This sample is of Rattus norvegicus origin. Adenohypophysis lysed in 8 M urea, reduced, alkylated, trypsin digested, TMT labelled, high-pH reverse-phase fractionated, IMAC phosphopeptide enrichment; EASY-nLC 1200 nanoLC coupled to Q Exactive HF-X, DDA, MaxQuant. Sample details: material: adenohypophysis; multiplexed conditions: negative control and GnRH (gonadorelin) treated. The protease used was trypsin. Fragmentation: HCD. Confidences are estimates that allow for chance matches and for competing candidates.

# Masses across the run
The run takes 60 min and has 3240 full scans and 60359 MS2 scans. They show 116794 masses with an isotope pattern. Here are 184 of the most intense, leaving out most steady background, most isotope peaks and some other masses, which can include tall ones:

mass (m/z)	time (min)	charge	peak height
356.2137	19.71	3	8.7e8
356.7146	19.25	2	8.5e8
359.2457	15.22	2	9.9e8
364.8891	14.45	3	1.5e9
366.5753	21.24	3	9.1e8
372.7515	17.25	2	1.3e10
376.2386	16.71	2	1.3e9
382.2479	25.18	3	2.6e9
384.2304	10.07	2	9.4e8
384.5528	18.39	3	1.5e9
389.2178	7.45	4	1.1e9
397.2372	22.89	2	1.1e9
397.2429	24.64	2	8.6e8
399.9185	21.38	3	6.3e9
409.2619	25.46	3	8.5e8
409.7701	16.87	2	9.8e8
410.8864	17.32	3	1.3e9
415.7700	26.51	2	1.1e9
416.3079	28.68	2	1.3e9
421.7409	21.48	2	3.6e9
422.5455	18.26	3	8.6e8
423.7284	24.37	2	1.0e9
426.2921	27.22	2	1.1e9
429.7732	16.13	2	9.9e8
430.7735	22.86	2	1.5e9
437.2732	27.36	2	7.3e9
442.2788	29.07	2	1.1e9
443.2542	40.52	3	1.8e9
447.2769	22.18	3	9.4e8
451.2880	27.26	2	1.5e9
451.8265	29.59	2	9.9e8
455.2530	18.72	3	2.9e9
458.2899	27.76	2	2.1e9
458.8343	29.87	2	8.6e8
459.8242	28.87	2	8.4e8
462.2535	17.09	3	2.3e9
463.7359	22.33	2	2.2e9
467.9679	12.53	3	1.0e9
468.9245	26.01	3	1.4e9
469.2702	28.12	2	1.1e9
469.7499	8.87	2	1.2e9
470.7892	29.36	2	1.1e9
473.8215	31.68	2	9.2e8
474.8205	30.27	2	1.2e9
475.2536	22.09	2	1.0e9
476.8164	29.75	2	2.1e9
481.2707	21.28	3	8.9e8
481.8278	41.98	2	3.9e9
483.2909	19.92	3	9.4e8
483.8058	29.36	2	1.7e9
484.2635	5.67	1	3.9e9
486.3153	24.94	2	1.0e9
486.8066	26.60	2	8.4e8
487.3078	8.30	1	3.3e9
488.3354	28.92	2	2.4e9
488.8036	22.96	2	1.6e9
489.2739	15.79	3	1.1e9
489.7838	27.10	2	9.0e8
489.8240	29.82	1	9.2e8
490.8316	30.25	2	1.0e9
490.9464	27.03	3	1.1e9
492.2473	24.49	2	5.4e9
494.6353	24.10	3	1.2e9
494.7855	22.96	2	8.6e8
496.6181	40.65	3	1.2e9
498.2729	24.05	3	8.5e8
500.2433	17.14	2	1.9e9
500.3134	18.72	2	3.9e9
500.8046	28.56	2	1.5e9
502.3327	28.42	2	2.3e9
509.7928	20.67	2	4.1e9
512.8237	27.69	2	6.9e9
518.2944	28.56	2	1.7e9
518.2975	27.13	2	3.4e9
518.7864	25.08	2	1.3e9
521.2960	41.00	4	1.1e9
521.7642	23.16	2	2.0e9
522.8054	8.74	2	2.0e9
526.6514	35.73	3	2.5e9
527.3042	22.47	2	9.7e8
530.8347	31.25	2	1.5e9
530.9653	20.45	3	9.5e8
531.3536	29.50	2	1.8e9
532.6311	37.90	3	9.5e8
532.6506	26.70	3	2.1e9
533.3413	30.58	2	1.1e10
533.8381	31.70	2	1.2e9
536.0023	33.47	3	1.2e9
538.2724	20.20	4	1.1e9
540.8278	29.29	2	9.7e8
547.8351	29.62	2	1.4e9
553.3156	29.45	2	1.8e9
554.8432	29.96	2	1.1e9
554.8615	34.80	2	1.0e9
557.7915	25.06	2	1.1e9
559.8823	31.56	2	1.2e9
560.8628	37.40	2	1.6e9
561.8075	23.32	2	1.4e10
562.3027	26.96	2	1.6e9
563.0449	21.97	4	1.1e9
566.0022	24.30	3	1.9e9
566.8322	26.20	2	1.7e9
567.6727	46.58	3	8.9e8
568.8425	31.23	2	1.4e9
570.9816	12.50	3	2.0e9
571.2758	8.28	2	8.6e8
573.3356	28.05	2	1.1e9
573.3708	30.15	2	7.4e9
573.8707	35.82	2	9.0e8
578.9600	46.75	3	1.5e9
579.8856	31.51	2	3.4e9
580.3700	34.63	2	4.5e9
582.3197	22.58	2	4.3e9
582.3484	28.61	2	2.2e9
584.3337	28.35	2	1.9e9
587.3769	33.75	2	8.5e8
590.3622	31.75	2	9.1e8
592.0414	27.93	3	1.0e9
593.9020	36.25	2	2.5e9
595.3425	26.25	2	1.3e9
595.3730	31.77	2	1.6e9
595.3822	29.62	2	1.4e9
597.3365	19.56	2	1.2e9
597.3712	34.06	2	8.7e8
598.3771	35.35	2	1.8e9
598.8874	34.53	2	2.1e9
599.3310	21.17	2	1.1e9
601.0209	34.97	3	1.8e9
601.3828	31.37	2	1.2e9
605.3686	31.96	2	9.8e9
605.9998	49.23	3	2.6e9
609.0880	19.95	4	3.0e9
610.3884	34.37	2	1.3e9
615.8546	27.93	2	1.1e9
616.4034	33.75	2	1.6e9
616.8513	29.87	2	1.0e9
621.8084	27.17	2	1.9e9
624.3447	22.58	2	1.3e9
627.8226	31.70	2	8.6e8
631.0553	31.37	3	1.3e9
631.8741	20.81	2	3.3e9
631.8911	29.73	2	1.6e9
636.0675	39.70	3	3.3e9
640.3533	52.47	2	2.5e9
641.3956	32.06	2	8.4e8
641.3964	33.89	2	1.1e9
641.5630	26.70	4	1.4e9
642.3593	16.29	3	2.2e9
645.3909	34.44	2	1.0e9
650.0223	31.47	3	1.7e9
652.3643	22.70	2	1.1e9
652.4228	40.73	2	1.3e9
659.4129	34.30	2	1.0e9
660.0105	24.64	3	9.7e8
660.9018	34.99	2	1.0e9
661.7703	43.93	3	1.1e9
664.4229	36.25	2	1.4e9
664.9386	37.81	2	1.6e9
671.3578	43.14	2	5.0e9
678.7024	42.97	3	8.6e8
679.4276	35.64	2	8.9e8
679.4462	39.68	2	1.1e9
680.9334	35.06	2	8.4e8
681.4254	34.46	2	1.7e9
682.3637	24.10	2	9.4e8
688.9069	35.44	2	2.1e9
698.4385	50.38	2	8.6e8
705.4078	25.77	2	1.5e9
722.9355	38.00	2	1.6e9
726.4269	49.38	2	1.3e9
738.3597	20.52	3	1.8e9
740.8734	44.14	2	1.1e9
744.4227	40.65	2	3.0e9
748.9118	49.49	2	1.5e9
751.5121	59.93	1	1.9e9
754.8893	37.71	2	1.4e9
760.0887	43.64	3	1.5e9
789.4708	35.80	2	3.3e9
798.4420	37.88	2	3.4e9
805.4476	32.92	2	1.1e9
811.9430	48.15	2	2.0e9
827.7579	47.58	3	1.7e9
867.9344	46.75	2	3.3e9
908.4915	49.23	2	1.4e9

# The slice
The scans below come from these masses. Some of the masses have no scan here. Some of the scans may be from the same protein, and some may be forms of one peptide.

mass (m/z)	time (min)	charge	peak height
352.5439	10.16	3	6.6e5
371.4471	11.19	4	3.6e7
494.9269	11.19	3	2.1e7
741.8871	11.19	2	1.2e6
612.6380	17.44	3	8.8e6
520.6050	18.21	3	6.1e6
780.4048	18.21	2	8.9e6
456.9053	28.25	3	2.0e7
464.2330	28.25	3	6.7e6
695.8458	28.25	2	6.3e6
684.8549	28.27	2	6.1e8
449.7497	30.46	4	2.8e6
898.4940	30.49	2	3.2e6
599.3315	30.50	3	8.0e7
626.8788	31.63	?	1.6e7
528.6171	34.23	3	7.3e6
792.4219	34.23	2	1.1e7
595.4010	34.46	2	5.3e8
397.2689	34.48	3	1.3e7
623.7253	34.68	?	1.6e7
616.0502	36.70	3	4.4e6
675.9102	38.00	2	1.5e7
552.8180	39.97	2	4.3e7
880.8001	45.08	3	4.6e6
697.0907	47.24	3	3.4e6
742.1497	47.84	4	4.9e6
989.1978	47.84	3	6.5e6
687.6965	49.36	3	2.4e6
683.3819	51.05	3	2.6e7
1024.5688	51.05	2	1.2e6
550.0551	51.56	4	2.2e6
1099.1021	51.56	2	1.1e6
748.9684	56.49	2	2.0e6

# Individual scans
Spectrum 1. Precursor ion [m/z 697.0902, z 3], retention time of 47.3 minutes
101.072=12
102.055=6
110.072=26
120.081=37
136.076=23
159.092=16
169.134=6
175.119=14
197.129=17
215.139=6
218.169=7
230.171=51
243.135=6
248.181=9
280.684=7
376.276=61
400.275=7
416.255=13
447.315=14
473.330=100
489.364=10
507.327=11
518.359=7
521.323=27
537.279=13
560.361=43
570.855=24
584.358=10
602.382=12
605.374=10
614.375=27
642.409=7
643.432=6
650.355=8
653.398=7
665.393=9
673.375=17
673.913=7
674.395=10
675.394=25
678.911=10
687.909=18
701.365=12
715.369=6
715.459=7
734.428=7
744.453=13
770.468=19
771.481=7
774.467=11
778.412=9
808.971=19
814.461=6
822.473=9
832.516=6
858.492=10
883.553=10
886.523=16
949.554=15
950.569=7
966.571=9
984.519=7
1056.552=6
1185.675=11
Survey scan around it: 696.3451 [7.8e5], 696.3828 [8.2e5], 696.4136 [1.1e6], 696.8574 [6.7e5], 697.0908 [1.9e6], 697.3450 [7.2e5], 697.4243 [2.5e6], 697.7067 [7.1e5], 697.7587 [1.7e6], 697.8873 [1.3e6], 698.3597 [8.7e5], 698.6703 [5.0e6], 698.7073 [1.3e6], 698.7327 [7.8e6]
Best match: (+229.16)-DK(+229.16)EPLVSFLEPK(+229.16) - near certain, 99%
Peak assignments: [(376.276, "y1"), (473.330, "y2"), (602.382, "y3"), (715.459, "y4"), (949.554, "y6"), (416.255, "b3^2"), (521.323, "b5^2"), (570.855, "b6^2"), (614.375, "b7^2"), (687.909, "b8^2"), (744.453, "b9^2"), (808.971, "b10^2"), (584.358, "y3-H2O"), (605.374, "b7-H2O^2"), (678.911, "b8-H2O^2"), (215.139, "internal-LE-CO"), (243.135, "internal-LE"), (102.055, "immonium E"), (120.081, "immonium F"), (230.171, "intact tag")]

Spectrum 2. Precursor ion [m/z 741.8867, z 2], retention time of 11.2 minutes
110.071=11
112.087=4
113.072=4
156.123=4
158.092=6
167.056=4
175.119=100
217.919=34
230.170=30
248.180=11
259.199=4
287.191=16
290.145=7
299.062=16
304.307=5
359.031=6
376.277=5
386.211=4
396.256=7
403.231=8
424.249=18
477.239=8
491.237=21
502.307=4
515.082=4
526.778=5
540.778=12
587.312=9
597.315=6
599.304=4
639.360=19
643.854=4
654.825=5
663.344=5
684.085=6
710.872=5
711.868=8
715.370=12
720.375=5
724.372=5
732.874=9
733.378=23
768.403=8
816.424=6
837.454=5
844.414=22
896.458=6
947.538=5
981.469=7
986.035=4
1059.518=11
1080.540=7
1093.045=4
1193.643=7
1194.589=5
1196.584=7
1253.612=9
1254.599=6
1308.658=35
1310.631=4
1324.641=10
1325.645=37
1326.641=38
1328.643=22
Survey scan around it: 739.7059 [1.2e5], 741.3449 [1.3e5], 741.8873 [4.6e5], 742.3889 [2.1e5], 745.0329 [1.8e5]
Best match: (+229.16)-GHYQEHVIDR - near certain, 99%
Peak assignments: [(175.119, "y1"), (290.145, "y2"), (403.231, "y3"), (502.307, "y4"), (639.360, "y5"), (768.403, "y6"), (896.458, "y7"), (1059.518, "y8"), (1196.584, "y9"), (287.191, "b1"), (424.249, "b2"), (587.312, "b3"), (715.370, "b4"), (844.414, "b5"), (981.469, "b6"), (491.237, "b6^2"), (1080.540, "b7"), (540.778, "b7^2"), (1193.643, "b8"), (597.315, "b8^2"), (1308.658, "b9"), (654.825, "b9^2"), (158.092, "y1-NH3"), (259.199, "a1"), (396.256, "a2"), (816.424, "a5"), (732.874, "prec-H2O^2"), (733.378, "prec-NH3^2"), (110.071, "immonium H"), (112.087, "immonium R-NH3"), (230.170, "intact tag")]

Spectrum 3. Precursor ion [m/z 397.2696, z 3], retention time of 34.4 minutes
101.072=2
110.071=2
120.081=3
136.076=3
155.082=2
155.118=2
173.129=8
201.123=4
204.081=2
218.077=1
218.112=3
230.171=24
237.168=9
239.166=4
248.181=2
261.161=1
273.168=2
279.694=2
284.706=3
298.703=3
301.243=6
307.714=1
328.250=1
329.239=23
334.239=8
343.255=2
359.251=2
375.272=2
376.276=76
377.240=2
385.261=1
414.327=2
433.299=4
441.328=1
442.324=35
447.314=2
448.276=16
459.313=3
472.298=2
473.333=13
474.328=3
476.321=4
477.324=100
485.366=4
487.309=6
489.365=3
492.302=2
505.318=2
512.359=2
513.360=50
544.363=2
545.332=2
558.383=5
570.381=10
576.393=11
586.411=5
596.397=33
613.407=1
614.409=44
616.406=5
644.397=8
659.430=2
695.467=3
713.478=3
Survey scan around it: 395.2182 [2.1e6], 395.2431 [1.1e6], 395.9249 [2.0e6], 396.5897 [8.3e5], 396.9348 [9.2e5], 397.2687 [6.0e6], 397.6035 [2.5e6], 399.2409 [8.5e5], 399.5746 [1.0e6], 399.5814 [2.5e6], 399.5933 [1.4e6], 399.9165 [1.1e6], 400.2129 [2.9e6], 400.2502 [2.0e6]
Best match: (+229.16)-VLATVTK(+229.16) - near certain, 98%
Peak assignments: [(376.276, "y1"), (477.324, "y2"), (239.166, "y2^2"), (576.393, "y3"), (329.239, "b1"), (442.324, "b2"), (513.360, "b3"), (614.409, "b4"), (713.478, "b5"), (359.251, "y1-NH3"), (459.313, "y2-H2O"), (558.383, "y3-H2O"), (279.694, "y3-H2O^2"), (659.430, "y4-H2O"), (596.397, "b4-H2O"), (695.467, "b5-H2O"), (301.243, "a1"), (414.327, "a2"), (485.366, "a3"), (586.411, "a4"), (173.129, "internal-TV-CO"), (201.123, "internal-TV"), (230.171, "intact tag")]

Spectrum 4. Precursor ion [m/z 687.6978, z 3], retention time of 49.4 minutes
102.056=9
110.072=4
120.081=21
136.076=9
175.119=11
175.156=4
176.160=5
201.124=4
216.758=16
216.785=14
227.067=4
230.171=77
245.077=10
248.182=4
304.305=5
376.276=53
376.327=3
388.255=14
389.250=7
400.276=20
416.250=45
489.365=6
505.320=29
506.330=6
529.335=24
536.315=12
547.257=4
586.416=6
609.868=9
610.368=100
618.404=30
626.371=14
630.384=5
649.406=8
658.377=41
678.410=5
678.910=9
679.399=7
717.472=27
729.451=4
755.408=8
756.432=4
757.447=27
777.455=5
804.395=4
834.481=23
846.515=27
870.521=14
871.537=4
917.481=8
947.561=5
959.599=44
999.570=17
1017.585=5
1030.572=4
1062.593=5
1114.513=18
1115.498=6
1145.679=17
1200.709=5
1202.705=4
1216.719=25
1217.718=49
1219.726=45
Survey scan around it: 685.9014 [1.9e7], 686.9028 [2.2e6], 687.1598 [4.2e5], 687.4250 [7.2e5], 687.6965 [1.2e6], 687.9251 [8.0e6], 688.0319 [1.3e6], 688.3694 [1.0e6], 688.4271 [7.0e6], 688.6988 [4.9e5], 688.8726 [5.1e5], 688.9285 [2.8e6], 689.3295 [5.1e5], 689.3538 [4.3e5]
Best match: (+229.16)-GLPEEDEDLGQIFTIR - very likely, 90%
Peak assignments: [(175.119, "y1"), (389.250, "y3"), (536.315, "y4"), (649.406, "y5"), (777.455, "y6"), (834.481, "y7"), (947.561, "y8"), (1062.593, "y9"), (400.276, "b2"), (626.371, "b4"), (755.408, "b5"), (1114.513, "b8"), (102.056, "immonium E"), (120.081, "immonium F"), (230.171, "intact tag")]

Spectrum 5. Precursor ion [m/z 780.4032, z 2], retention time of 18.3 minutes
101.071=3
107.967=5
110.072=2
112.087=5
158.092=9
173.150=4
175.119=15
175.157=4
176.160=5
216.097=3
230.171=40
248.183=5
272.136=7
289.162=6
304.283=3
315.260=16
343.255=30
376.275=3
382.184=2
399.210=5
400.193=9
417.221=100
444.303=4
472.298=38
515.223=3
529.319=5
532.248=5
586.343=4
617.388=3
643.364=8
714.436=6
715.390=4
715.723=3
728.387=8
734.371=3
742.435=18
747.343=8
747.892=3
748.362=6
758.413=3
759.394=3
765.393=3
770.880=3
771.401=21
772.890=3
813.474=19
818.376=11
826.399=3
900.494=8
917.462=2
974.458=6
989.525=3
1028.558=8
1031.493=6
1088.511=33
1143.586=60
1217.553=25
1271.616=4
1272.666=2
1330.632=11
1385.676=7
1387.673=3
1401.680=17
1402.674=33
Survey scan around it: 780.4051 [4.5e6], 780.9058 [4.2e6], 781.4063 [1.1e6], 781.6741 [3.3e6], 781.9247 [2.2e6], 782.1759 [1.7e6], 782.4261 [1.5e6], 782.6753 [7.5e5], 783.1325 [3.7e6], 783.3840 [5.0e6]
Best match: (+229.16)-LEGGGVASQDQGGR - near certain, 99%
Peak assignments: [(175.119, "y1"), (289.162, "y3"), (417.221, "y4"), (532.248, "y5"), (747.343, "y7"), (818.376, "y8"), (974.458, "y10"), (1031.493, "y11"), (1088.511, "y12"), (1217.553, "y13"), (343.255, "b1"), (472.298, "b2"), (529.319, "b3"), (586.343, "b4"), (643.364, "b5"), (742.435, "b6"), (813.474, "b7"), (900.494, "b8"), (1028.558, "b9"), (1143.586, "b10"), (1385.676, "b13"), (158.092, "y1-NH3"), (272.136, "y3-NH3"), (399.210, "y4-H2O"), (400.193, "y4-NH3"), (515.223, "y5-NH3"), (315.260, "a1"), (444.303, "a2"), (714.436, "a6"), (771.401, "prec-H2O^2"), (216.097, "internal-SQ"), (101.071, "immonium Q"), (112.087, "immonium R-NH3"), (230.171, "intact tag")]

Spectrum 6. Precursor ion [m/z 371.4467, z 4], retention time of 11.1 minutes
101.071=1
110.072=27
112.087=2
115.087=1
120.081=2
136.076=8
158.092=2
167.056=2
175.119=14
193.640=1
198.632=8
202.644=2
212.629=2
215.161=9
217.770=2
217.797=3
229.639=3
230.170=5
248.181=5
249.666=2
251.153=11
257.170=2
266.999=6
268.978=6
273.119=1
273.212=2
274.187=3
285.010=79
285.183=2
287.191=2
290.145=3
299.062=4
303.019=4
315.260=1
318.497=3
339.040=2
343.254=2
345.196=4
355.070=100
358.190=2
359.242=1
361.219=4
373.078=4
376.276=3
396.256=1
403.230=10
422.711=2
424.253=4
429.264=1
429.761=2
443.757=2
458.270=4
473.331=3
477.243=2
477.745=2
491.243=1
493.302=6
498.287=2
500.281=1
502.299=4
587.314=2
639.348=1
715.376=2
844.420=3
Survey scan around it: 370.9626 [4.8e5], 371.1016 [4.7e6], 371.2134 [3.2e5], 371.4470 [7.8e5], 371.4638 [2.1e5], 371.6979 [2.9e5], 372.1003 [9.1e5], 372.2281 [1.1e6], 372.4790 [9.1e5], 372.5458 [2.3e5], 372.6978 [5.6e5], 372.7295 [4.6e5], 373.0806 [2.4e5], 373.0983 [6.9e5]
The same neutral mass as scan 2, at another charge and at about the same time. Shared peaks include scan 2's b4, b5, b6^2, y1, y2, y3, y4 and y5.
Best match: (+229.16)-GHYQEHVIDR - near certain, 99%
Peak assignments: [(175.119, "y1"), (290.145, "y2"), (403.230, "y3"), (502.299, "y4"), (639.348, "y5"), (287.191, "b1"), (424.253, "b2"), (212.629, "b2^2"), (587.314, "b3"), (715.376, "b4"), (358.190, "b4^2"), (844.420, "b5"), (422.711, "b5^2"), (491.243, "b6^2"), (158.092, "y1-NH3"), (273.119, "y2-NH3"), (396.256, "a2"), (101.071, "immonium Q"), (110.072, "immonium H"), (112.087, "immonium R-NH3"), (136.076, "immonium Y"), (230.170, "intact tag")]

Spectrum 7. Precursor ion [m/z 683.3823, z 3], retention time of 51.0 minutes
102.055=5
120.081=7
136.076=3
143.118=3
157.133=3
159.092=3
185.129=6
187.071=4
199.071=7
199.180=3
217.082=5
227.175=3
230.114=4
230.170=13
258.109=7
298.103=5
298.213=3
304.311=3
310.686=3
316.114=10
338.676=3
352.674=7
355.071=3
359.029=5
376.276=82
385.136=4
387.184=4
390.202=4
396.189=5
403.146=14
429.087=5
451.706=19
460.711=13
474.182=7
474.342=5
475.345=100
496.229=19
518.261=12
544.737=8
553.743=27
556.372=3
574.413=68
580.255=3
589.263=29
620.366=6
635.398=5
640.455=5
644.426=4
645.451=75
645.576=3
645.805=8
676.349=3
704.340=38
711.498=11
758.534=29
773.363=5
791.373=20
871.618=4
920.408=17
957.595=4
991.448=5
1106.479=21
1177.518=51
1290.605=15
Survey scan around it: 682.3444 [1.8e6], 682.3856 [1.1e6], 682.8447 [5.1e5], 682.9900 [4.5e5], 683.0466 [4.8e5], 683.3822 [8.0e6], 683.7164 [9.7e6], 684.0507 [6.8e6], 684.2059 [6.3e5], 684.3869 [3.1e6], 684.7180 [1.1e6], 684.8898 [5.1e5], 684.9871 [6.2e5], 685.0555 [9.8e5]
Best match: (+229.16)-C(+57.02)QWSEADALLAVVK(+229.16) - near certain, 99%
Peak assignments: [(376.276, "y1"), (475.345, "y2"), (574.413, "y3"), (645.451, "y4"), (758.534, "y5"), (871.618, "y6"), (390.202, "b1"), (518.261, "b2"), (704.340, "b3"), (791.373, "b4"), (920.408, "b5"), (991.448, "b6"), (1106.479, "b7"), (1177.518, "b8"), (1290.605, "b9"), (773.363, "b4-H2O"), (676.349, "a3"), (157.133, "internal-AL-CO"), (185.129, "internal-AL"), (187.071, "internal-AD"), (199.071, "internal-SE-H2O"), (199.180, "internal-LL-CO"), (217.082, "internal-SE"), (227.175, "internal-LL"), (258.109, "internal-ADA"), (298.103, "internal-EAD-H2O"), (298.213, "internal-ALL"), (316.114, "internal-EAD"), (403.146, "internal-SEAD"), (102.055, "immonium E"), (159.092, "immonium W"), (230.170, "intact tag")]

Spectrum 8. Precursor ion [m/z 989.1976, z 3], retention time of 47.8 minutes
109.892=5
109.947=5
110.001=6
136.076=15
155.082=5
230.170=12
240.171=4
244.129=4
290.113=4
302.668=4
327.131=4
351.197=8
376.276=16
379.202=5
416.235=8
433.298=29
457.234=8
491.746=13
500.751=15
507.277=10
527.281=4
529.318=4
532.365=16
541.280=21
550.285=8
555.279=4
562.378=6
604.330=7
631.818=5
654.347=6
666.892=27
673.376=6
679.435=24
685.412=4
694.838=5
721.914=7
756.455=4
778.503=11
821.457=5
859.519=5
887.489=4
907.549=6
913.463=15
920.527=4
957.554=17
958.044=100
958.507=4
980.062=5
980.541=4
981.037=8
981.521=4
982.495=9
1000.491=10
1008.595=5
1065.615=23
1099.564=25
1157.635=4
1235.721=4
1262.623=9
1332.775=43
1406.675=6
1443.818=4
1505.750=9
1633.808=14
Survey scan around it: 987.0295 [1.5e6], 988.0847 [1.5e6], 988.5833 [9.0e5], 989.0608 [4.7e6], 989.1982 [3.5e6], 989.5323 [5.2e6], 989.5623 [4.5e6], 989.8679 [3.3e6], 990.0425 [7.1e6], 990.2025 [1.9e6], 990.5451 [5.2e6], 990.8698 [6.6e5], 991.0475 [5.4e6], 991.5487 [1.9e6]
Best match: (+229.16)-YGGPPPDSVYSGVQPGIGTEVFVGK(+229.16) - near certain, 99%
Peak assignments: [(376.276, "y1"), (433.298, "y2"), (532.365, "y3"), (679.435, "y4"), (778.503, "y5"), (907.549, "y6"), (1008.595, "y7"), (1065.615, "y8"), (1235.721, "y10"), (1332.775, "y11"), (666.892, "y11^2"), (507.277, "b3"), (604.330, "b4"), (913.463, "b7"), (1000.491, "b8"), (1099.564, "b9"), (1262.623, "b10"), (1406.675, "b12"), (1505.750, "b13"), (1633.808, "b14"), (1443.818, "y12-NH3"), (721.914, "y12-H2O^2"), (155.082, "internal-GP"), (244.129, "internal-SGV"), (555.279, "internal-PGIGTE"), (136.076, "immonium Y"), (230.170, "intact tag")]
Another precursor seems to contribute: (+229.16)-ADIGVAMGIVGSDVSK(+229.16) (2+, m/z 989.06): b2 416.235, b3 529.318, y3 562.378, b5 685.412, y6 821.457, b7 887.489, y7 920.527

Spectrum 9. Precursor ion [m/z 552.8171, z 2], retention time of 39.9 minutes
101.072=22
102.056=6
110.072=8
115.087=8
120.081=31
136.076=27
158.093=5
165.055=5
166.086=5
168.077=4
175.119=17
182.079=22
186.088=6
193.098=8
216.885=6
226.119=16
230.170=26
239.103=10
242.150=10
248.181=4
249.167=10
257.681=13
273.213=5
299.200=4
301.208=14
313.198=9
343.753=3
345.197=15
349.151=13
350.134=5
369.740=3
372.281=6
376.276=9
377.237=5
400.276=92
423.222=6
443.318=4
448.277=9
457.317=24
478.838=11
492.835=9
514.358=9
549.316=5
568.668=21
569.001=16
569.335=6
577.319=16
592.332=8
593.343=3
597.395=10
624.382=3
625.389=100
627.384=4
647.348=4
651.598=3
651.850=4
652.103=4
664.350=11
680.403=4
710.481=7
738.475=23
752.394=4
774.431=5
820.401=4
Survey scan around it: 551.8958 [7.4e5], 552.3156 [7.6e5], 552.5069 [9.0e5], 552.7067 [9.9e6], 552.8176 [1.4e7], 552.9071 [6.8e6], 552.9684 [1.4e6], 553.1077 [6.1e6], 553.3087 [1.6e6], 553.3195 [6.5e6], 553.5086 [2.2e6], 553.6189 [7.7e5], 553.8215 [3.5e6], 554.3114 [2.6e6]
Best match: (+229.16)-AVPQLQGY - near certain, 99%
Peak assignments: [(182.079, "y1"), (239.103, "y2"), (301.208, "b1"), (400.276, "b2"), (625.389, "b4"), (738.475, "b5"), (349.151, "y3-H2O"), (350.134, "y3-NH3"), (273.213, "a1"), (372.281, "a2"), (597.395, "a4"), (710.481, "a5"), (101.072, "immonium Q"), (136.076, "immonium Y"), (230.170, "intact tag")]

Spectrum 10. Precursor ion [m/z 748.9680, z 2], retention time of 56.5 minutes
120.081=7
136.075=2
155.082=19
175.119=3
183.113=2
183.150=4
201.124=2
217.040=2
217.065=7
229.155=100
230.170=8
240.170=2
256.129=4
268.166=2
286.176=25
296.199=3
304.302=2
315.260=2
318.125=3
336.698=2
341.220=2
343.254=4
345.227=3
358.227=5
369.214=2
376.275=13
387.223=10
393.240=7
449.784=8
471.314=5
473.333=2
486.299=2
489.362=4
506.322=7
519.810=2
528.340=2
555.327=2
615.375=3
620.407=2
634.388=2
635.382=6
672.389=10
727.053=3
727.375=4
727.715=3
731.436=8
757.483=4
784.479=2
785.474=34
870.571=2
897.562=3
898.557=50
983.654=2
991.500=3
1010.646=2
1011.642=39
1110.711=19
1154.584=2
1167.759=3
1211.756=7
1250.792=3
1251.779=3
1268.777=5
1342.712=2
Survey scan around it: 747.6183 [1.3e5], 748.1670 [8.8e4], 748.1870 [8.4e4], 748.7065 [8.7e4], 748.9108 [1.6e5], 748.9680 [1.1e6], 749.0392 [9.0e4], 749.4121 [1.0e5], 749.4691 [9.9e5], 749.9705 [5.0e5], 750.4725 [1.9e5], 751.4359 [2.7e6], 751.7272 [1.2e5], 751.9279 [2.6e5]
Best match: (+229.16)-QLGSGLLLVTGPL - near certain, 99%
Peak assignments: [(229.155, "y2"), (286.176, "y3"), (387.223, "y4"), (486.299, "y5"), (358.227, "b1"), (471.314, "b2"), (528.340, "b3"), (615.375, "b4"), (672.389, "b5"), (785.474, "b6"), (898.557, "b7"), (1011.642, "b8"), (1110.711, "b9"), (1211.756, "b10"), (1268.777, "b11"), (268.166, "y3-H2O"), (369.214, "y4-H2O"), (757.483, "a6"), (155.082, "internal-GP"), (183.113, "internal-VT-H2O"), (201.124, "internal-VT"), (256.129, "internal-TGP"), (230.170, "intact tag")]

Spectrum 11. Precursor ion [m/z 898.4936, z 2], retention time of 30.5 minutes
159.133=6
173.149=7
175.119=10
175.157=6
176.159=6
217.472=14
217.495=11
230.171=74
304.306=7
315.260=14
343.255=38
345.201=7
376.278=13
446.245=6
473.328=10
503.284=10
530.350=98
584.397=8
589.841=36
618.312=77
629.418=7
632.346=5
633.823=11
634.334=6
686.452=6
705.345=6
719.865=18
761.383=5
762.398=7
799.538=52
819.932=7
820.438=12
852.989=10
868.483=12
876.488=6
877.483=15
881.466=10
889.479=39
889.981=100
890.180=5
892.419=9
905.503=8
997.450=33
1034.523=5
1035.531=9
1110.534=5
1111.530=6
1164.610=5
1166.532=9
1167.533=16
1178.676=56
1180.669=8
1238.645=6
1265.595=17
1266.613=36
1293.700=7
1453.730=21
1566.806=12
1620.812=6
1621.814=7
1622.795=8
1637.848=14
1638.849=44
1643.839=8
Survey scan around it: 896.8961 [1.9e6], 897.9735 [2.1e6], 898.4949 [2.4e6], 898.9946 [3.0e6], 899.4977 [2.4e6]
Best match: (+229.16)-LC(+57.02)DSYEIRPGK(+229.16) - near certain, 99%
Peak assignments: [(376.278, "y1"), (530.350, "y3"), (686.452, "y4"), (799.538, "y5"), (1178.676, "y8"), (589.841, "y8^2"), (1293.700, "y9"), (1453.730, "y10"), (343.255, "b1"), (503.284, "b2"), (618.312, "b3"), (705.345, "b4"), (997.450, "b6"), (1110.534, "b7"), (633.823, "b8^2"), (315.260, "a1"), (889.479, "prec-H2O^2"), (889.981, "prec-NH3^2"), (230.171, "intact tag"), (1111.530, "b7+i")]

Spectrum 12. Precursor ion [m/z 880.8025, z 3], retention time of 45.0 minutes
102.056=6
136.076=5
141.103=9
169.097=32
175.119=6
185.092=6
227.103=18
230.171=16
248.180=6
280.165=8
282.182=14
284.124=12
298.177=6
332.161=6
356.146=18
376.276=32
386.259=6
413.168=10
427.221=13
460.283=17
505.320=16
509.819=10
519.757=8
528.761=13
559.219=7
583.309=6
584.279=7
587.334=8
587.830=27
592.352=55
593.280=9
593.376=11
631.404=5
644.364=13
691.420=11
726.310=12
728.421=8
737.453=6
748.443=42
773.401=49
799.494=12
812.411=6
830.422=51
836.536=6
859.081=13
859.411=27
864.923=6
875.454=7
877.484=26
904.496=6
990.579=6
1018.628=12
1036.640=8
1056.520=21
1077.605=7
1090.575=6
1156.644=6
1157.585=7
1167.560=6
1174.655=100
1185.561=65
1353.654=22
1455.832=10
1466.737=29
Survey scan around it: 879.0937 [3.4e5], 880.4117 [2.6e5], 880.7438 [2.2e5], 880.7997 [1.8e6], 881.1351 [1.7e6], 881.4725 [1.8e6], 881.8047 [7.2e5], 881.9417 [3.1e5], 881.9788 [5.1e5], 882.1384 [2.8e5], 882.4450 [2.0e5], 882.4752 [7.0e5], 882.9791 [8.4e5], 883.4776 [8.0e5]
Best match: (+229.16)-GVSGGGEGPEEPALPSLEGVSEK(+229.16) - near certain, 99%
Peak assignments: [(376.276, "y1"), (505.320, "y2"), (592.352, "y3"), (691.420, "y4"), (748.443, "y5"), (877.484, "y6"), (990.579, "y7"), (1077.605, "y8"), (1174.655, "y9"), (587.830, "y9^2"), (1455.832, "y12"), (728.421, "y12^2"), (386.259, "b2"), (587.334, "b5"), (644.364, "b6"), (773.401, "b7"), (830.422, "b8"), (1056.520, "b10"), (1185.561, "b11"), (1353.654, "b13"), (1466.737, "b14"), (1156.644, "y9-H2O"), (812.411, "b8-H2O"), (1167.560, "b11-H2O"), (141.103, "internal-PA-CO"), (169.097, "internal-PA"), (185.092, "internal-PS"), (227.103, "internal-PE"), (280.165, "internal-LPS-H2O"), (282.182, "internal-PAL"), (284.124, "internal-EGP"), (298.177, "internal-LPS"), (356.146, "internal-PEE"), (413.168, "internal-EGPE"), (427.221, "internal-PSLE"), (583.309, "internal-PSLEGV"), (102.056, "immonium E"), (230.171, "intact tag")]

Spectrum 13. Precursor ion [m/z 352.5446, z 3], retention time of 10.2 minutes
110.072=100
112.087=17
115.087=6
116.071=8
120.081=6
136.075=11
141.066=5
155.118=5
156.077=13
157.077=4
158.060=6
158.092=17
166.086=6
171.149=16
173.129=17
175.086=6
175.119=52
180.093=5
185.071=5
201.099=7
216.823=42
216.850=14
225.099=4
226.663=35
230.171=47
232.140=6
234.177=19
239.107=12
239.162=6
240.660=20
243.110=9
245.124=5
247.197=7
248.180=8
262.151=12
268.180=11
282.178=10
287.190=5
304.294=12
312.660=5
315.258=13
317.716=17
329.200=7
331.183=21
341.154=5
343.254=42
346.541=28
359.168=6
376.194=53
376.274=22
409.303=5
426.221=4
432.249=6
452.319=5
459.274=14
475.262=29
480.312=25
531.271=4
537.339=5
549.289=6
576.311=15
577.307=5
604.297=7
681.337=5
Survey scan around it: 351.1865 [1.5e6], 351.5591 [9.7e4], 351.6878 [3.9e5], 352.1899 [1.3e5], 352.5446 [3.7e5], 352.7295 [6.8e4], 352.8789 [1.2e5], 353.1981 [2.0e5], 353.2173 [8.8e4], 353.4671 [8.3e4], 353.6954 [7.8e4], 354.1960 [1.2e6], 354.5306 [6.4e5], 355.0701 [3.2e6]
Best match: (+229.16)-LHTVNSR - near certain, 99%
Peak assignments: [(175.119, "y1"), (262.151, "y2"), (376.194, "y3"), (475.262, "y4"), (576.311, "y5"), (343.254, "b1"), (480.312, "b2"), (240.660, "b2^2"), (158.092, "y1-NH3"), (245.124, "y2-NH3"), (359.168, "y3-NH3"), (282.178, "b3-H2O^2"), (432.249, "b6-H2O^2"), (315.258, "a1"), (452.319, "a2"), (346.541, "prec-H2O^3"), (110.072, "immonium H"), (112.087, "immonium R-NH3"), (230.171, "intact tag")]

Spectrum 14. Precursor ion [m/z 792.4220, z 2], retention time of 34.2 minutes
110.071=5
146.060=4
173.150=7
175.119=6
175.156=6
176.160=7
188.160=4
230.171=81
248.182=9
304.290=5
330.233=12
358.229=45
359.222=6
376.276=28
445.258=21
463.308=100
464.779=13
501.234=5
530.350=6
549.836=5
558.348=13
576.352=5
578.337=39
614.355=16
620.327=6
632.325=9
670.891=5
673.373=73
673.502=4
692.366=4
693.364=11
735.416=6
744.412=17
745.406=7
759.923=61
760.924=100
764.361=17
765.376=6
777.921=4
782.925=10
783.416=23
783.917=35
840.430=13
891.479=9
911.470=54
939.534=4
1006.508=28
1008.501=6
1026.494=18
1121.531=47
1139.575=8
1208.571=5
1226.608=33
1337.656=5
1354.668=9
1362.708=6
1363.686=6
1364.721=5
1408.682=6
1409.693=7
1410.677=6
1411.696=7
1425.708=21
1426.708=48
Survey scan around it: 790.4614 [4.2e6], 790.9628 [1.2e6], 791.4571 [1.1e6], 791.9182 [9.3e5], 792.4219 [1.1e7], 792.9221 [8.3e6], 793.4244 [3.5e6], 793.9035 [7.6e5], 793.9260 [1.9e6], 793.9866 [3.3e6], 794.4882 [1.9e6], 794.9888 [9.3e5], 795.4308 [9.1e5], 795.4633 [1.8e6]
Best match: (+229.16)-QSLDAFDDSK(+229.16) - near certain, 99%
Peak assignments: [(376.276, "y1"), (463.308, "y2"), (578.337, "y3"), (693.364, "y4"), (840.430, "y5"), (911.470, "y6"), (1026.494, "y7"), (1139.575, "y8"), (1226.608, "y9"), (358.229, "b1"), (445.258, "b2"), (558.348, "b3"), (673.373, "b4"), (744.412, "b5"), (891.479, "b6"), (1006.508, "b7"), (1121.531, "b8"), (1208.571, "b9"), (330.233, "a1"), (530.350, "a3"), (783.416, "prec-H2O^2"), (783.917, "prec-NH3^2"), (230.171, "intact tag")]

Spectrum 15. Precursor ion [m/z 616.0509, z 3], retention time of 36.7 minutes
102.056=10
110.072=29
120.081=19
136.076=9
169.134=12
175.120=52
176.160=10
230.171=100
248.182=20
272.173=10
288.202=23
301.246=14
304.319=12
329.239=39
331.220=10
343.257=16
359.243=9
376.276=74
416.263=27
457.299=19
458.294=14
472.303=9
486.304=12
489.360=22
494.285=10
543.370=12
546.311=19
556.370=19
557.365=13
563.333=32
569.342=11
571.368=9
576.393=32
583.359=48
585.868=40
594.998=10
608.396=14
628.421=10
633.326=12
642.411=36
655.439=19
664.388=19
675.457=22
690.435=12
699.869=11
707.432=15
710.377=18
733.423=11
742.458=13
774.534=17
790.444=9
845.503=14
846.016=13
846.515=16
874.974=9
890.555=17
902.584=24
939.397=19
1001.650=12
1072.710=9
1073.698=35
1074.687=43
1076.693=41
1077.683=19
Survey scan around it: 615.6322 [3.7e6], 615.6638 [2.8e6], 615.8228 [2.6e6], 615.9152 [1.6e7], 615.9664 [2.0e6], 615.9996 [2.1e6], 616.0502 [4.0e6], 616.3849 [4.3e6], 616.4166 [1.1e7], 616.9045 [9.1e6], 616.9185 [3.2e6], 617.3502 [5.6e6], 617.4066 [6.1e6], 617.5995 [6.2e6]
Best match: (+229.16)-K(+229.16)LNEGLGLPPPPR - near certain, 99%
Peak assignments: [(175.120, "y1"), (272.173, "y2"), (563.333, "y5"), (846.515, "y8"), (472.303, "b4^2"), (585.868, "b7^2"), (642.411, "b8^2"), (546.311, "y5-NH3"), (102.056, "immonium E"), (230.171, "intact tag")]

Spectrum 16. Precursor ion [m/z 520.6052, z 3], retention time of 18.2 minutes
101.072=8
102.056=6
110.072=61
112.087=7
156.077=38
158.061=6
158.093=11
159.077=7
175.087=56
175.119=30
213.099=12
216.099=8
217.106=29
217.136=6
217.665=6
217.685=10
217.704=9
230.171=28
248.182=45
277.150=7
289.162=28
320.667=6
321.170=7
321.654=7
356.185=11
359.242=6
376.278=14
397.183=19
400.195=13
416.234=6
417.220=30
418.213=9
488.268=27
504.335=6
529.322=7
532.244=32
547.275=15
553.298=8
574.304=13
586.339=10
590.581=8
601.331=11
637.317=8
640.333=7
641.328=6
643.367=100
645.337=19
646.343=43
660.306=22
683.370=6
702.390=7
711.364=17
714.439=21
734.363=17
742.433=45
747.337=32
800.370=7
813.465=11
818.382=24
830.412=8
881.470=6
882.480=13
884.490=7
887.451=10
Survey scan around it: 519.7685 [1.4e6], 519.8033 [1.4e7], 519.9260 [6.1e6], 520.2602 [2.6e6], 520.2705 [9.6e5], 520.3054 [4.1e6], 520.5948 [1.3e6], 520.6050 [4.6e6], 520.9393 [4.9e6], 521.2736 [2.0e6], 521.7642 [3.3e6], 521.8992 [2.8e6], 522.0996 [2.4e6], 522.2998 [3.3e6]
Same neutral mass as scan 5, at another charge and at about the same time. The peaks in common include scan 5's b6, b7, y1, y3, y4, y5, y7 and y8.
Best match: (+229.16)-LEGGGVASQDQGGR - near certain, 99%
Peak assignments: [(175.119, "y1"), (289.162, "y3"), (417.220, "y4"), (532.244, "y5"), (660.306, "y6"), (747.337, "y7"), (818.382, "y8"), (529.322, "b3"), (586.339, "b4"), (643.367, "b5"), (742.433, "b6"), (813.465, "b7"), (158.093, "y1-NH3"), (400.195, "y4-NH3"), (321.654, "y6-H2O^2"), (800.370, "y8-H2O"), (882.480, "b8-H2O"), (714.439, "a6"), (101.072, "immonium Q"), (102.056, "immonium E"), (112.087, "immonium R-NH3"), (230.171, "intact tag")]

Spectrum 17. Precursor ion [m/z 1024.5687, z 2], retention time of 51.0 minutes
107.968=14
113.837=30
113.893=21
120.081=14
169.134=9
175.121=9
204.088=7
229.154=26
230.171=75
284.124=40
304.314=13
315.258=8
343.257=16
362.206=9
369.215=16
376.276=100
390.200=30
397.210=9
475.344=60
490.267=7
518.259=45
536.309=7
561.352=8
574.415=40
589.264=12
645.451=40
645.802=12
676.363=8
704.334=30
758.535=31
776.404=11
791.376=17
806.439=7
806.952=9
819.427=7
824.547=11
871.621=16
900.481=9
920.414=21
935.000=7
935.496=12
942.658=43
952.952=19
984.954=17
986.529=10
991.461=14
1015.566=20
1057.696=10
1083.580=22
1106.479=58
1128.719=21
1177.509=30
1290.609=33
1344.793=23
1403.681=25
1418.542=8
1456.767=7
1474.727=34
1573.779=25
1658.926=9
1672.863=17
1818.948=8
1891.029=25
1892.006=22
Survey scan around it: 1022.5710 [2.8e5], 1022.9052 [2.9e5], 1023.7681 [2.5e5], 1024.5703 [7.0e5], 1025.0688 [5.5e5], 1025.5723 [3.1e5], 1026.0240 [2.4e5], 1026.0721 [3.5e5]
Same neutral mass as scan 7, in a different charge state and at about the same time. Shared peaks include that scan's b8, b9, y1, y2, y3, y4, y5 and y6.
Best match: (+229.16)-C(+57.02)QWSEADALLAVVK(+229.16) - near certain, 99%
Peak assignments: [(376.276, "y1"), (475.344, "y2"), (574.415, "y3"), (645.451, "y4"), (758.535, "y5"), (871.621, "y6"), (942.658, "y7"), (1057.696, "y8"), (1128.719, "y9"), (1344.793, "y11"), (1658.926, "y13"), (390.200, "b1"), (518.259, "b2"), (704.334, "b3"), (791.376, "b4"), (920.414, "b5"), (991.461, "b6"), (1106.479, "b7"), (1177.509, "b8"), (1290.609, "b9"), (1403.681, "b10"), (1474.727, "b11"), (1573.779, "b12"), (1672.863, "b13"), (362.206, "a1"), (490.267, "a2"), (1015.566, "prec-H2O^2"), (230.171, "intact tag")]

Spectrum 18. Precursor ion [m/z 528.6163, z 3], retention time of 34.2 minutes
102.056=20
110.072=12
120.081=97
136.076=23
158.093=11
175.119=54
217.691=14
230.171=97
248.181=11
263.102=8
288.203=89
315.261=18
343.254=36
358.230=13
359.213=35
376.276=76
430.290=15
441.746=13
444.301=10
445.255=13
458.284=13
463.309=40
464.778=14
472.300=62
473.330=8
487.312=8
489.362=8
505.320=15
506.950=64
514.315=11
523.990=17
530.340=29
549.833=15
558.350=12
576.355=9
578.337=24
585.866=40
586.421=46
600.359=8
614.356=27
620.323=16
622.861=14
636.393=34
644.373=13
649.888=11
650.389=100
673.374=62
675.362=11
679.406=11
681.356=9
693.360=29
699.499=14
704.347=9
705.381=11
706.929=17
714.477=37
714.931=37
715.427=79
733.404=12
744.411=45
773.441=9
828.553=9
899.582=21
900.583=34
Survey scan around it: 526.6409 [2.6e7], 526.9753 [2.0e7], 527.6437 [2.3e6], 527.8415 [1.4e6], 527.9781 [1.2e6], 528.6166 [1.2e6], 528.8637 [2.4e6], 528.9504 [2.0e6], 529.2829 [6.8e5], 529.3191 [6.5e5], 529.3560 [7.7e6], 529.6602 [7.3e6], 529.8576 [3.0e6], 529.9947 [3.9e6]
Same neutral mass as scan 14, at another charge and at about the same time. The peaks in common include scan 14's b1, b3, b4, b5, y1, y2, y3 and y4.
Best match: (+229.16)-QSLDAFDDSK(+229.16) - near certain, 99%
Peak assignments: [(376.276, "y1"), (463.309, "y2"), (578.337, "y3"), (693.360, "y4"), (358.230, "b1"), (558.350, "b3"), (673.374, "b4"), (744.411, "b5"), (120.081, "immonium F"), (230.171, "intact tag")]

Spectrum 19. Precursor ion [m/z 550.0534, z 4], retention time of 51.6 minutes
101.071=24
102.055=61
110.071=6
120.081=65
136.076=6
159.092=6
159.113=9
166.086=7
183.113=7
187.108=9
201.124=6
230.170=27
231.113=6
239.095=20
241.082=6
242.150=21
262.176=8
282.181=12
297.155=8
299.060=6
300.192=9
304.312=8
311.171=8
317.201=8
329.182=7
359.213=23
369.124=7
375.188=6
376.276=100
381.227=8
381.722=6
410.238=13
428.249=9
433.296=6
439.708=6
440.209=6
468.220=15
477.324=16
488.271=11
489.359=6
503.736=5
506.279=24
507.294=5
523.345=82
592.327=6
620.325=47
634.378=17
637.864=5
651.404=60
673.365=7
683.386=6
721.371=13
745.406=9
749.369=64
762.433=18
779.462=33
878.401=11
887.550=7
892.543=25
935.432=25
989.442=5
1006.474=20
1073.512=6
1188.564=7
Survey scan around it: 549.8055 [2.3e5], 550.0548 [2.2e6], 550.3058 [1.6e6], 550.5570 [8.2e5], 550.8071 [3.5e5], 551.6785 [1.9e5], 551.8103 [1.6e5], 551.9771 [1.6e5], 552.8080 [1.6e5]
Best match: (+229.16)-EFNEEGALSVLQQFK(+229.16) - near certain, 99%
Peak assignments: [(376.276, "y1"), (523.345, "y2"), (262.176, "y2^2"), (651.404, "y3"), (779.462, "y4"), (892.543, "y5"), (359.213, "b1"), (506.279, "b2"), (620.325, "b3"), (749.369, "b4"), (935.432, "b6"), (1006.474, "b7"), (634.378, "y3-NH3"), (762.433, "y4-NH3"), (381.722, "y4-NH3^2"), (488.271, "b2-H2O"), (989.442, "b7-NH3"), (1188.564, "b9-H2O"), (592.327, "a3"), (721.371, "a4"), (159.113, "internal-SV-CO"), (183.113, "internal-LS-H2O"), (187.108, "internal-SV"), (201.124, "internal-LS"), (242.150, "internal-LQ"), (282.181, "internal-LSV-H2O"), (300.192, "internal-LSV"), (329.182, "internal-GALS"), (428.249, "internal-SVLQ"), (101.071, "immonium Q"), (102.055, "immonium E"), (120.081, "immonium F"), (230.170, "intact tag")]

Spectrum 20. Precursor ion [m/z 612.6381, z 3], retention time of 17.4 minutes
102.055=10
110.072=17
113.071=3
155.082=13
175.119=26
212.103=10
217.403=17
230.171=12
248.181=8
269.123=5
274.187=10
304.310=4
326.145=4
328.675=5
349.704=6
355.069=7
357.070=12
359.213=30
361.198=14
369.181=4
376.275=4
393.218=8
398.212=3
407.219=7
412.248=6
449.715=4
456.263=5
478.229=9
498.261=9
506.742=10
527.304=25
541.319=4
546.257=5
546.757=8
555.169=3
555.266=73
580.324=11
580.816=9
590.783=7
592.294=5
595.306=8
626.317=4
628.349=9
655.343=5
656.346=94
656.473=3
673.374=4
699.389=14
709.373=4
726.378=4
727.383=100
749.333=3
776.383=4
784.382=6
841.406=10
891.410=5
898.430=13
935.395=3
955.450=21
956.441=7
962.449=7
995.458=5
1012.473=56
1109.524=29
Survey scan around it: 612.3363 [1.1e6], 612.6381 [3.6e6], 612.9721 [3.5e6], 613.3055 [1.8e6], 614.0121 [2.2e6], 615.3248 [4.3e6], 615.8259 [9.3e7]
Best match: (+229.16)-EPAEAPGGGGGTQHWR - near certain, 99%
Peak assignments: [(175.119, "y1"), (361.198, "y2"), (498.261, "y3"), (626.317, "y4"), (784.382, "y6"), (841.406, "y7"), (898.430, "y8"), (449.715, "y8^2"), (955.450, "y9"), (478.229, "y9^2"), (1012.473, "y10"), (506.742, "y10^2"), (555.266, "y11^2"), (590.783, "y12^2"), (359.213, "b1"), (456.263, "b2"), (527.304, "b3"), (656.346, "b4"), (727.383, "b5"), (546.257, "y11-H2O^2"), (546.757, "y11-NH3^2"), (709.373, "b5-H2O"), (628.349, "a4"), (699.389, "a5"), (155.082, "internal-PG"), (212.103, "internal-PGG"), (269.123, "internal-PGGG"), (326.145, "internal-PGGGG"), (102.055, "immonium E"), (110.072, "immonium H"), (230.171, "intact tag")]

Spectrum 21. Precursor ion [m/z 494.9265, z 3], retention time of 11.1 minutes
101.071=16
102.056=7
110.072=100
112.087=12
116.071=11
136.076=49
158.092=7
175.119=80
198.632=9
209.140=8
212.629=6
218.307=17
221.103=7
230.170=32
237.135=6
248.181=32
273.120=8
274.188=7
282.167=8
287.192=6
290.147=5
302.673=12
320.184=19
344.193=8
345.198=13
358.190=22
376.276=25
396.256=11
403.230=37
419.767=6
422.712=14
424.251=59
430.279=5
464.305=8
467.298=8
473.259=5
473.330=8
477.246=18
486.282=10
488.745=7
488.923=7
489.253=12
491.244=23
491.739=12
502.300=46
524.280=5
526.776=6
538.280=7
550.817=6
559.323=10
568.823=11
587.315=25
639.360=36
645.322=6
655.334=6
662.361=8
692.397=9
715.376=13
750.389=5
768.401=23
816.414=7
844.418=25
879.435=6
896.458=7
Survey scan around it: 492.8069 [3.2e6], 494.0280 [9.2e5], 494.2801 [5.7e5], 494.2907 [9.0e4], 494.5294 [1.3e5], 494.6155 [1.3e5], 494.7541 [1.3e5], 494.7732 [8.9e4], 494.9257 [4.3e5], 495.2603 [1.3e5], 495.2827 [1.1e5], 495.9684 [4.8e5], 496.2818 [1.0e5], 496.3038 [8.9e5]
The same neutral mass as scan 6, at another charge and at about the same time. Shared peaks include scan 6's b5, b5^2, b6^2, y1, y2, y3, y4 and y5.
Best match: (+229.16)-GHYQEHVIDR - near certain, 99%
Peak assignments: [(175.119, "y1"), (290.147, "y2"), (403.230, "y3"), (502.300, "y4"), (639.360, "y5"), (320.184, "y5^2"), (768.401, "y6"), (896.458, "y7"), (287.192, "b1"), (424.251, "b2"), (212.629, "b2^2"), (587.315, "b3"), (715.376, "b4"), (358.190, "b4^2"), (844.418, "b5"), (422.712, "b5^2"), (491.244, "b6^2"), (158.092, "y1-NH3"), (273.120, "y2-NH3"), (750.389, "y6-H2O"), (879.435, "y7-NH3"), (396.256, "a2"), (559.323, "a3"), (488.923, "prec-H2O^3"), (489.253, "prec-NH3^3"), (209.140, "internal-HV-CO"), (237.135, "internal-HV"), (101.071, "immonium Q"), (102.056, "immonium E"), (110.072, "immonium H"), (112.087, "immonium R-NH3"), (136.076, "immonium Y"), (230.170, "intact tag")]

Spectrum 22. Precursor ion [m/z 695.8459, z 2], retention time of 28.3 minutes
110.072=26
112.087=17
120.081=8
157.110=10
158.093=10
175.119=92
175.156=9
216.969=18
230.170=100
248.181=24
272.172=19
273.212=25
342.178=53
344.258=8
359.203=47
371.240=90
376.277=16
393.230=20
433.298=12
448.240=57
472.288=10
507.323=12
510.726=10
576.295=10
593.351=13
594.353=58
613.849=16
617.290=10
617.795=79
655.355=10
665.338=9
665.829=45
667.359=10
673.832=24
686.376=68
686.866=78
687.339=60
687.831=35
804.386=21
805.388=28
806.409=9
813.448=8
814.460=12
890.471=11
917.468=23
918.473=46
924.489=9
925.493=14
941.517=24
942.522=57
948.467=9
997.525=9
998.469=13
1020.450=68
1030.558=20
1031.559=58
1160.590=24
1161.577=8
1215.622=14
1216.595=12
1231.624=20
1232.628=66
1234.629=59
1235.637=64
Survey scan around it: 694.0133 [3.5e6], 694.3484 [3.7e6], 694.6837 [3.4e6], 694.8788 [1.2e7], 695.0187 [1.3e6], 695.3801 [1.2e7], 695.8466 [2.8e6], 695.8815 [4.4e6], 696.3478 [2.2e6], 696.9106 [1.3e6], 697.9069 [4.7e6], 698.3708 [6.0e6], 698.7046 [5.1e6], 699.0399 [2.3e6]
Best match: (+229.16)-YYPTEDVPR and a sodium ion in place of a proton (+21.982 Da), position not fixed by the fragments - very likely, 90%
Peak assignments: [(175.119, "y1"), (272.172, "y2"), (371.240, "y3"), (393.230, "b1"), (1020.450, "b6"), (157.110, "y1-H2O"), (158.093, "y1-NH3"), (687.339, "prec-NH3^2"), (112.087, "immonium R-NH3"), (230.170, "intact tag")]

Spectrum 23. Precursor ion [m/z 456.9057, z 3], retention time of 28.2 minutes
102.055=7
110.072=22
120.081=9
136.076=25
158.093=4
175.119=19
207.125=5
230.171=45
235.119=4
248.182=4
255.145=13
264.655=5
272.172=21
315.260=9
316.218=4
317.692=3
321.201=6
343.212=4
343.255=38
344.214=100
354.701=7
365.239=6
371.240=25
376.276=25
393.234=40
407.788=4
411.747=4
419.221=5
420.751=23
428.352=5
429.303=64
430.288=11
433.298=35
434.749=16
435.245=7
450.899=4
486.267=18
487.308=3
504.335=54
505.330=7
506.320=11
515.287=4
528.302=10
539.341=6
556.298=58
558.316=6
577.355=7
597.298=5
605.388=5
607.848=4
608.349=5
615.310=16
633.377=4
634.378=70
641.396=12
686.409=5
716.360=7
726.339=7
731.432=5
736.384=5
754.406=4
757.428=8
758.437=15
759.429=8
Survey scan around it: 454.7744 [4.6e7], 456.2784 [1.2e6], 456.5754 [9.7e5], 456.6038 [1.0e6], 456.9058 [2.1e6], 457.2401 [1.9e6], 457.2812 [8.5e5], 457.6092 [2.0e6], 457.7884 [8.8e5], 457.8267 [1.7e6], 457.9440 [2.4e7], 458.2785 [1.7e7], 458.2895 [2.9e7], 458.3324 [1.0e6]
Compared with scan 22, the neutral mass is about 21.98 Da lighter. Recurring here: scan 22's b1, y1, y2 and y3.
Best match: (+229.16)-YYPTEDVPR - near certain, 99%
Peak assignments: [(175.119, "y1"), (272.172, "y2"), (371.240, "y3"), (486.267, "y4"), (615.310, "y5"), (716.360, "y6"), (393.234, "b1"), (556.298, "b2"), (158.093, "y1-NH3"), (255.145, "y2-NH3"), (597.298, "y5-H2O"), (736.384, "b4-H2O"), (365.239, "a1"), (528.302, "a2"), (450.899, "prec-H2O^3"), (102.055, "immonium E"), (136.076, "immonium Y"), (230.171, "intact tag")]

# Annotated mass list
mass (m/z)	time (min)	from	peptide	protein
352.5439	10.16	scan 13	(+229.16)-LHTVNSR	Zfhx3
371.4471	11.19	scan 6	(+229.16)-GHYQEHVIDR	Safb2
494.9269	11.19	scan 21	(+229.16)-GHYQEHVIDR	Safb2
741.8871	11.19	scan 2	(+229.16)-GHYQEHVIDR	Safb2
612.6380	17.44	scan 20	(+229.16)-EPAEAPGGGGGTQHWR	Safb2
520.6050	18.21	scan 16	(+229.16)-LEGGGVASQDQGGR	Safb2
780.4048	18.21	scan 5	(+229.16)-LEGGGVASQDQGGR	Safb2
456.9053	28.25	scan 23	(+229.16)-YYPTEDVPR	Rpl6
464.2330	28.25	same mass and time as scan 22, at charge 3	(+229.16)-YYPTEDVPR, carrying a sodium ion in place of a proton (+21.982 Da) at an undetermined site	Rpl6
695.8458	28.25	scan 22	(+229.16)-YYPTEDVPR plus a sodium ion in place of a proton (+21.982 Da), site not determined	Rpl6
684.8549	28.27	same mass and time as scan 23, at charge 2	(+229.16)-YYPTEDVPR	Rpl6
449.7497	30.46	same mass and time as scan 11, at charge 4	(+229.16)-LC(+57.02)DSYEIRPGK(+229.16)	Hnrnpr
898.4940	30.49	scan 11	(+229.16)-LC(+57.02)DSYEIRPGK(+229.16)	Hnrnpr
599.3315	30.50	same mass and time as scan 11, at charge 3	(+229.16)-LC(+57.02)DSYEIRPGK(+229.16)	Hnrnpr
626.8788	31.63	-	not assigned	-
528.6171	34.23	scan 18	(+229.16)-QSLDAFDDSK(+229.16)	Safb2
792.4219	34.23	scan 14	(+229.16)-QSLDAFDDSK(+229.16)	Safb2
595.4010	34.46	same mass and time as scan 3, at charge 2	(+229.16)-VLATVTK(+229.16)	Rpl6
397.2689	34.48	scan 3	(+229.16)-VLATVTK(+229.16)	Rpl6
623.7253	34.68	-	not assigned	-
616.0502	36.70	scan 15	(+229.16)-K(+229.16)LNEGLGLPPPPR	Safb2
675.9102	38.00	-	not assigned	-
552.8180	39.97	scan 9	(+229.16)-AVPQLQGY	Rpl6
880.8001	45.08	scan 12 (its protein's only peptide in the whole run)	(+229.16)-GVSGGGEGPEEPALPSLEGVSEK(+229.16)	Ring1 (rests on one peptide)
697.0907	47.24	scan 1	(+229.16)-DK(+229.16)EPLVSFLEPK(+229.16)	Zfhx3
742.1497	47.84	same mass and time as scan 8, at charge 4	(+229.16)-YGGPPPDSVYSGVQPGIGTEVFVGK(+229.16)	Hnrnpr
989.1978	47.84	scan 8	(+229.16)-YGGPPPDSVYSGVQPGIGTEVFVGK(+229.16)	Hnrnpr
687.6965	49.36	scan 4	(+229.16)-GLPEEDEDLGQIFTIR	Zfhx3
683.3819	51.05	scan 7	(+229.16)-C(+57.02)QWSEADALLAVVK(+229.16)	Safb2
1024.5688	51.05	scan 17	(+229.16)-C(+57.02)QWSEADALLAVVK(+229.16)	Safb2
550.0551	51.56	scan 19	(+229.16)-EFNEEGALSVLQQFK(+229.16)	Hnrnpr
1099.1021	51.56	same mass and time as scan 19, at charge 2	(+229.16)-EFNEEGALSVLQQFK(+229.16)	Hnrnpr
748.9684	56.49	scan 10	(+229.16)-QLGSGLLLVTGPL	Rpl6

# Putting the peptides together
- Scans 1, 4 and 13: 3 peptides of Zinc finger homeobox 3 (Zfhx3, A0ABK0L407). These scans cover residues 332-343, 1056-1062 and 1126-1141 of its 3730 residues.
- Scans 2, 5, 6, 7, 14, 15, 16, 17, 18, 20 and 21: 6 peptides of Scaffold attachment factor B2 (Safb2, A0A8I6AJV7). These scans cover residues 149-158, 298-311, 313-328, 818-827, 873-885 and 965-978 of its 992 residues.
- Scans 3, 9, 10, 22 and 23: 4 peptides of Large ribosomal subunit protein eL6 (Rpl6, P21533). These scans cover residues 98-104, 125-133, 177-189 and 273-280 of its 298 residues.
- Scans 8, 11 and 19: 3 peptides of Heterogeneous nuclear ribonucleoprotein Q (Hnrnpr, Q566E4). These scans cover residues 70-84, 147-171 and 225-235 of its 632 residues.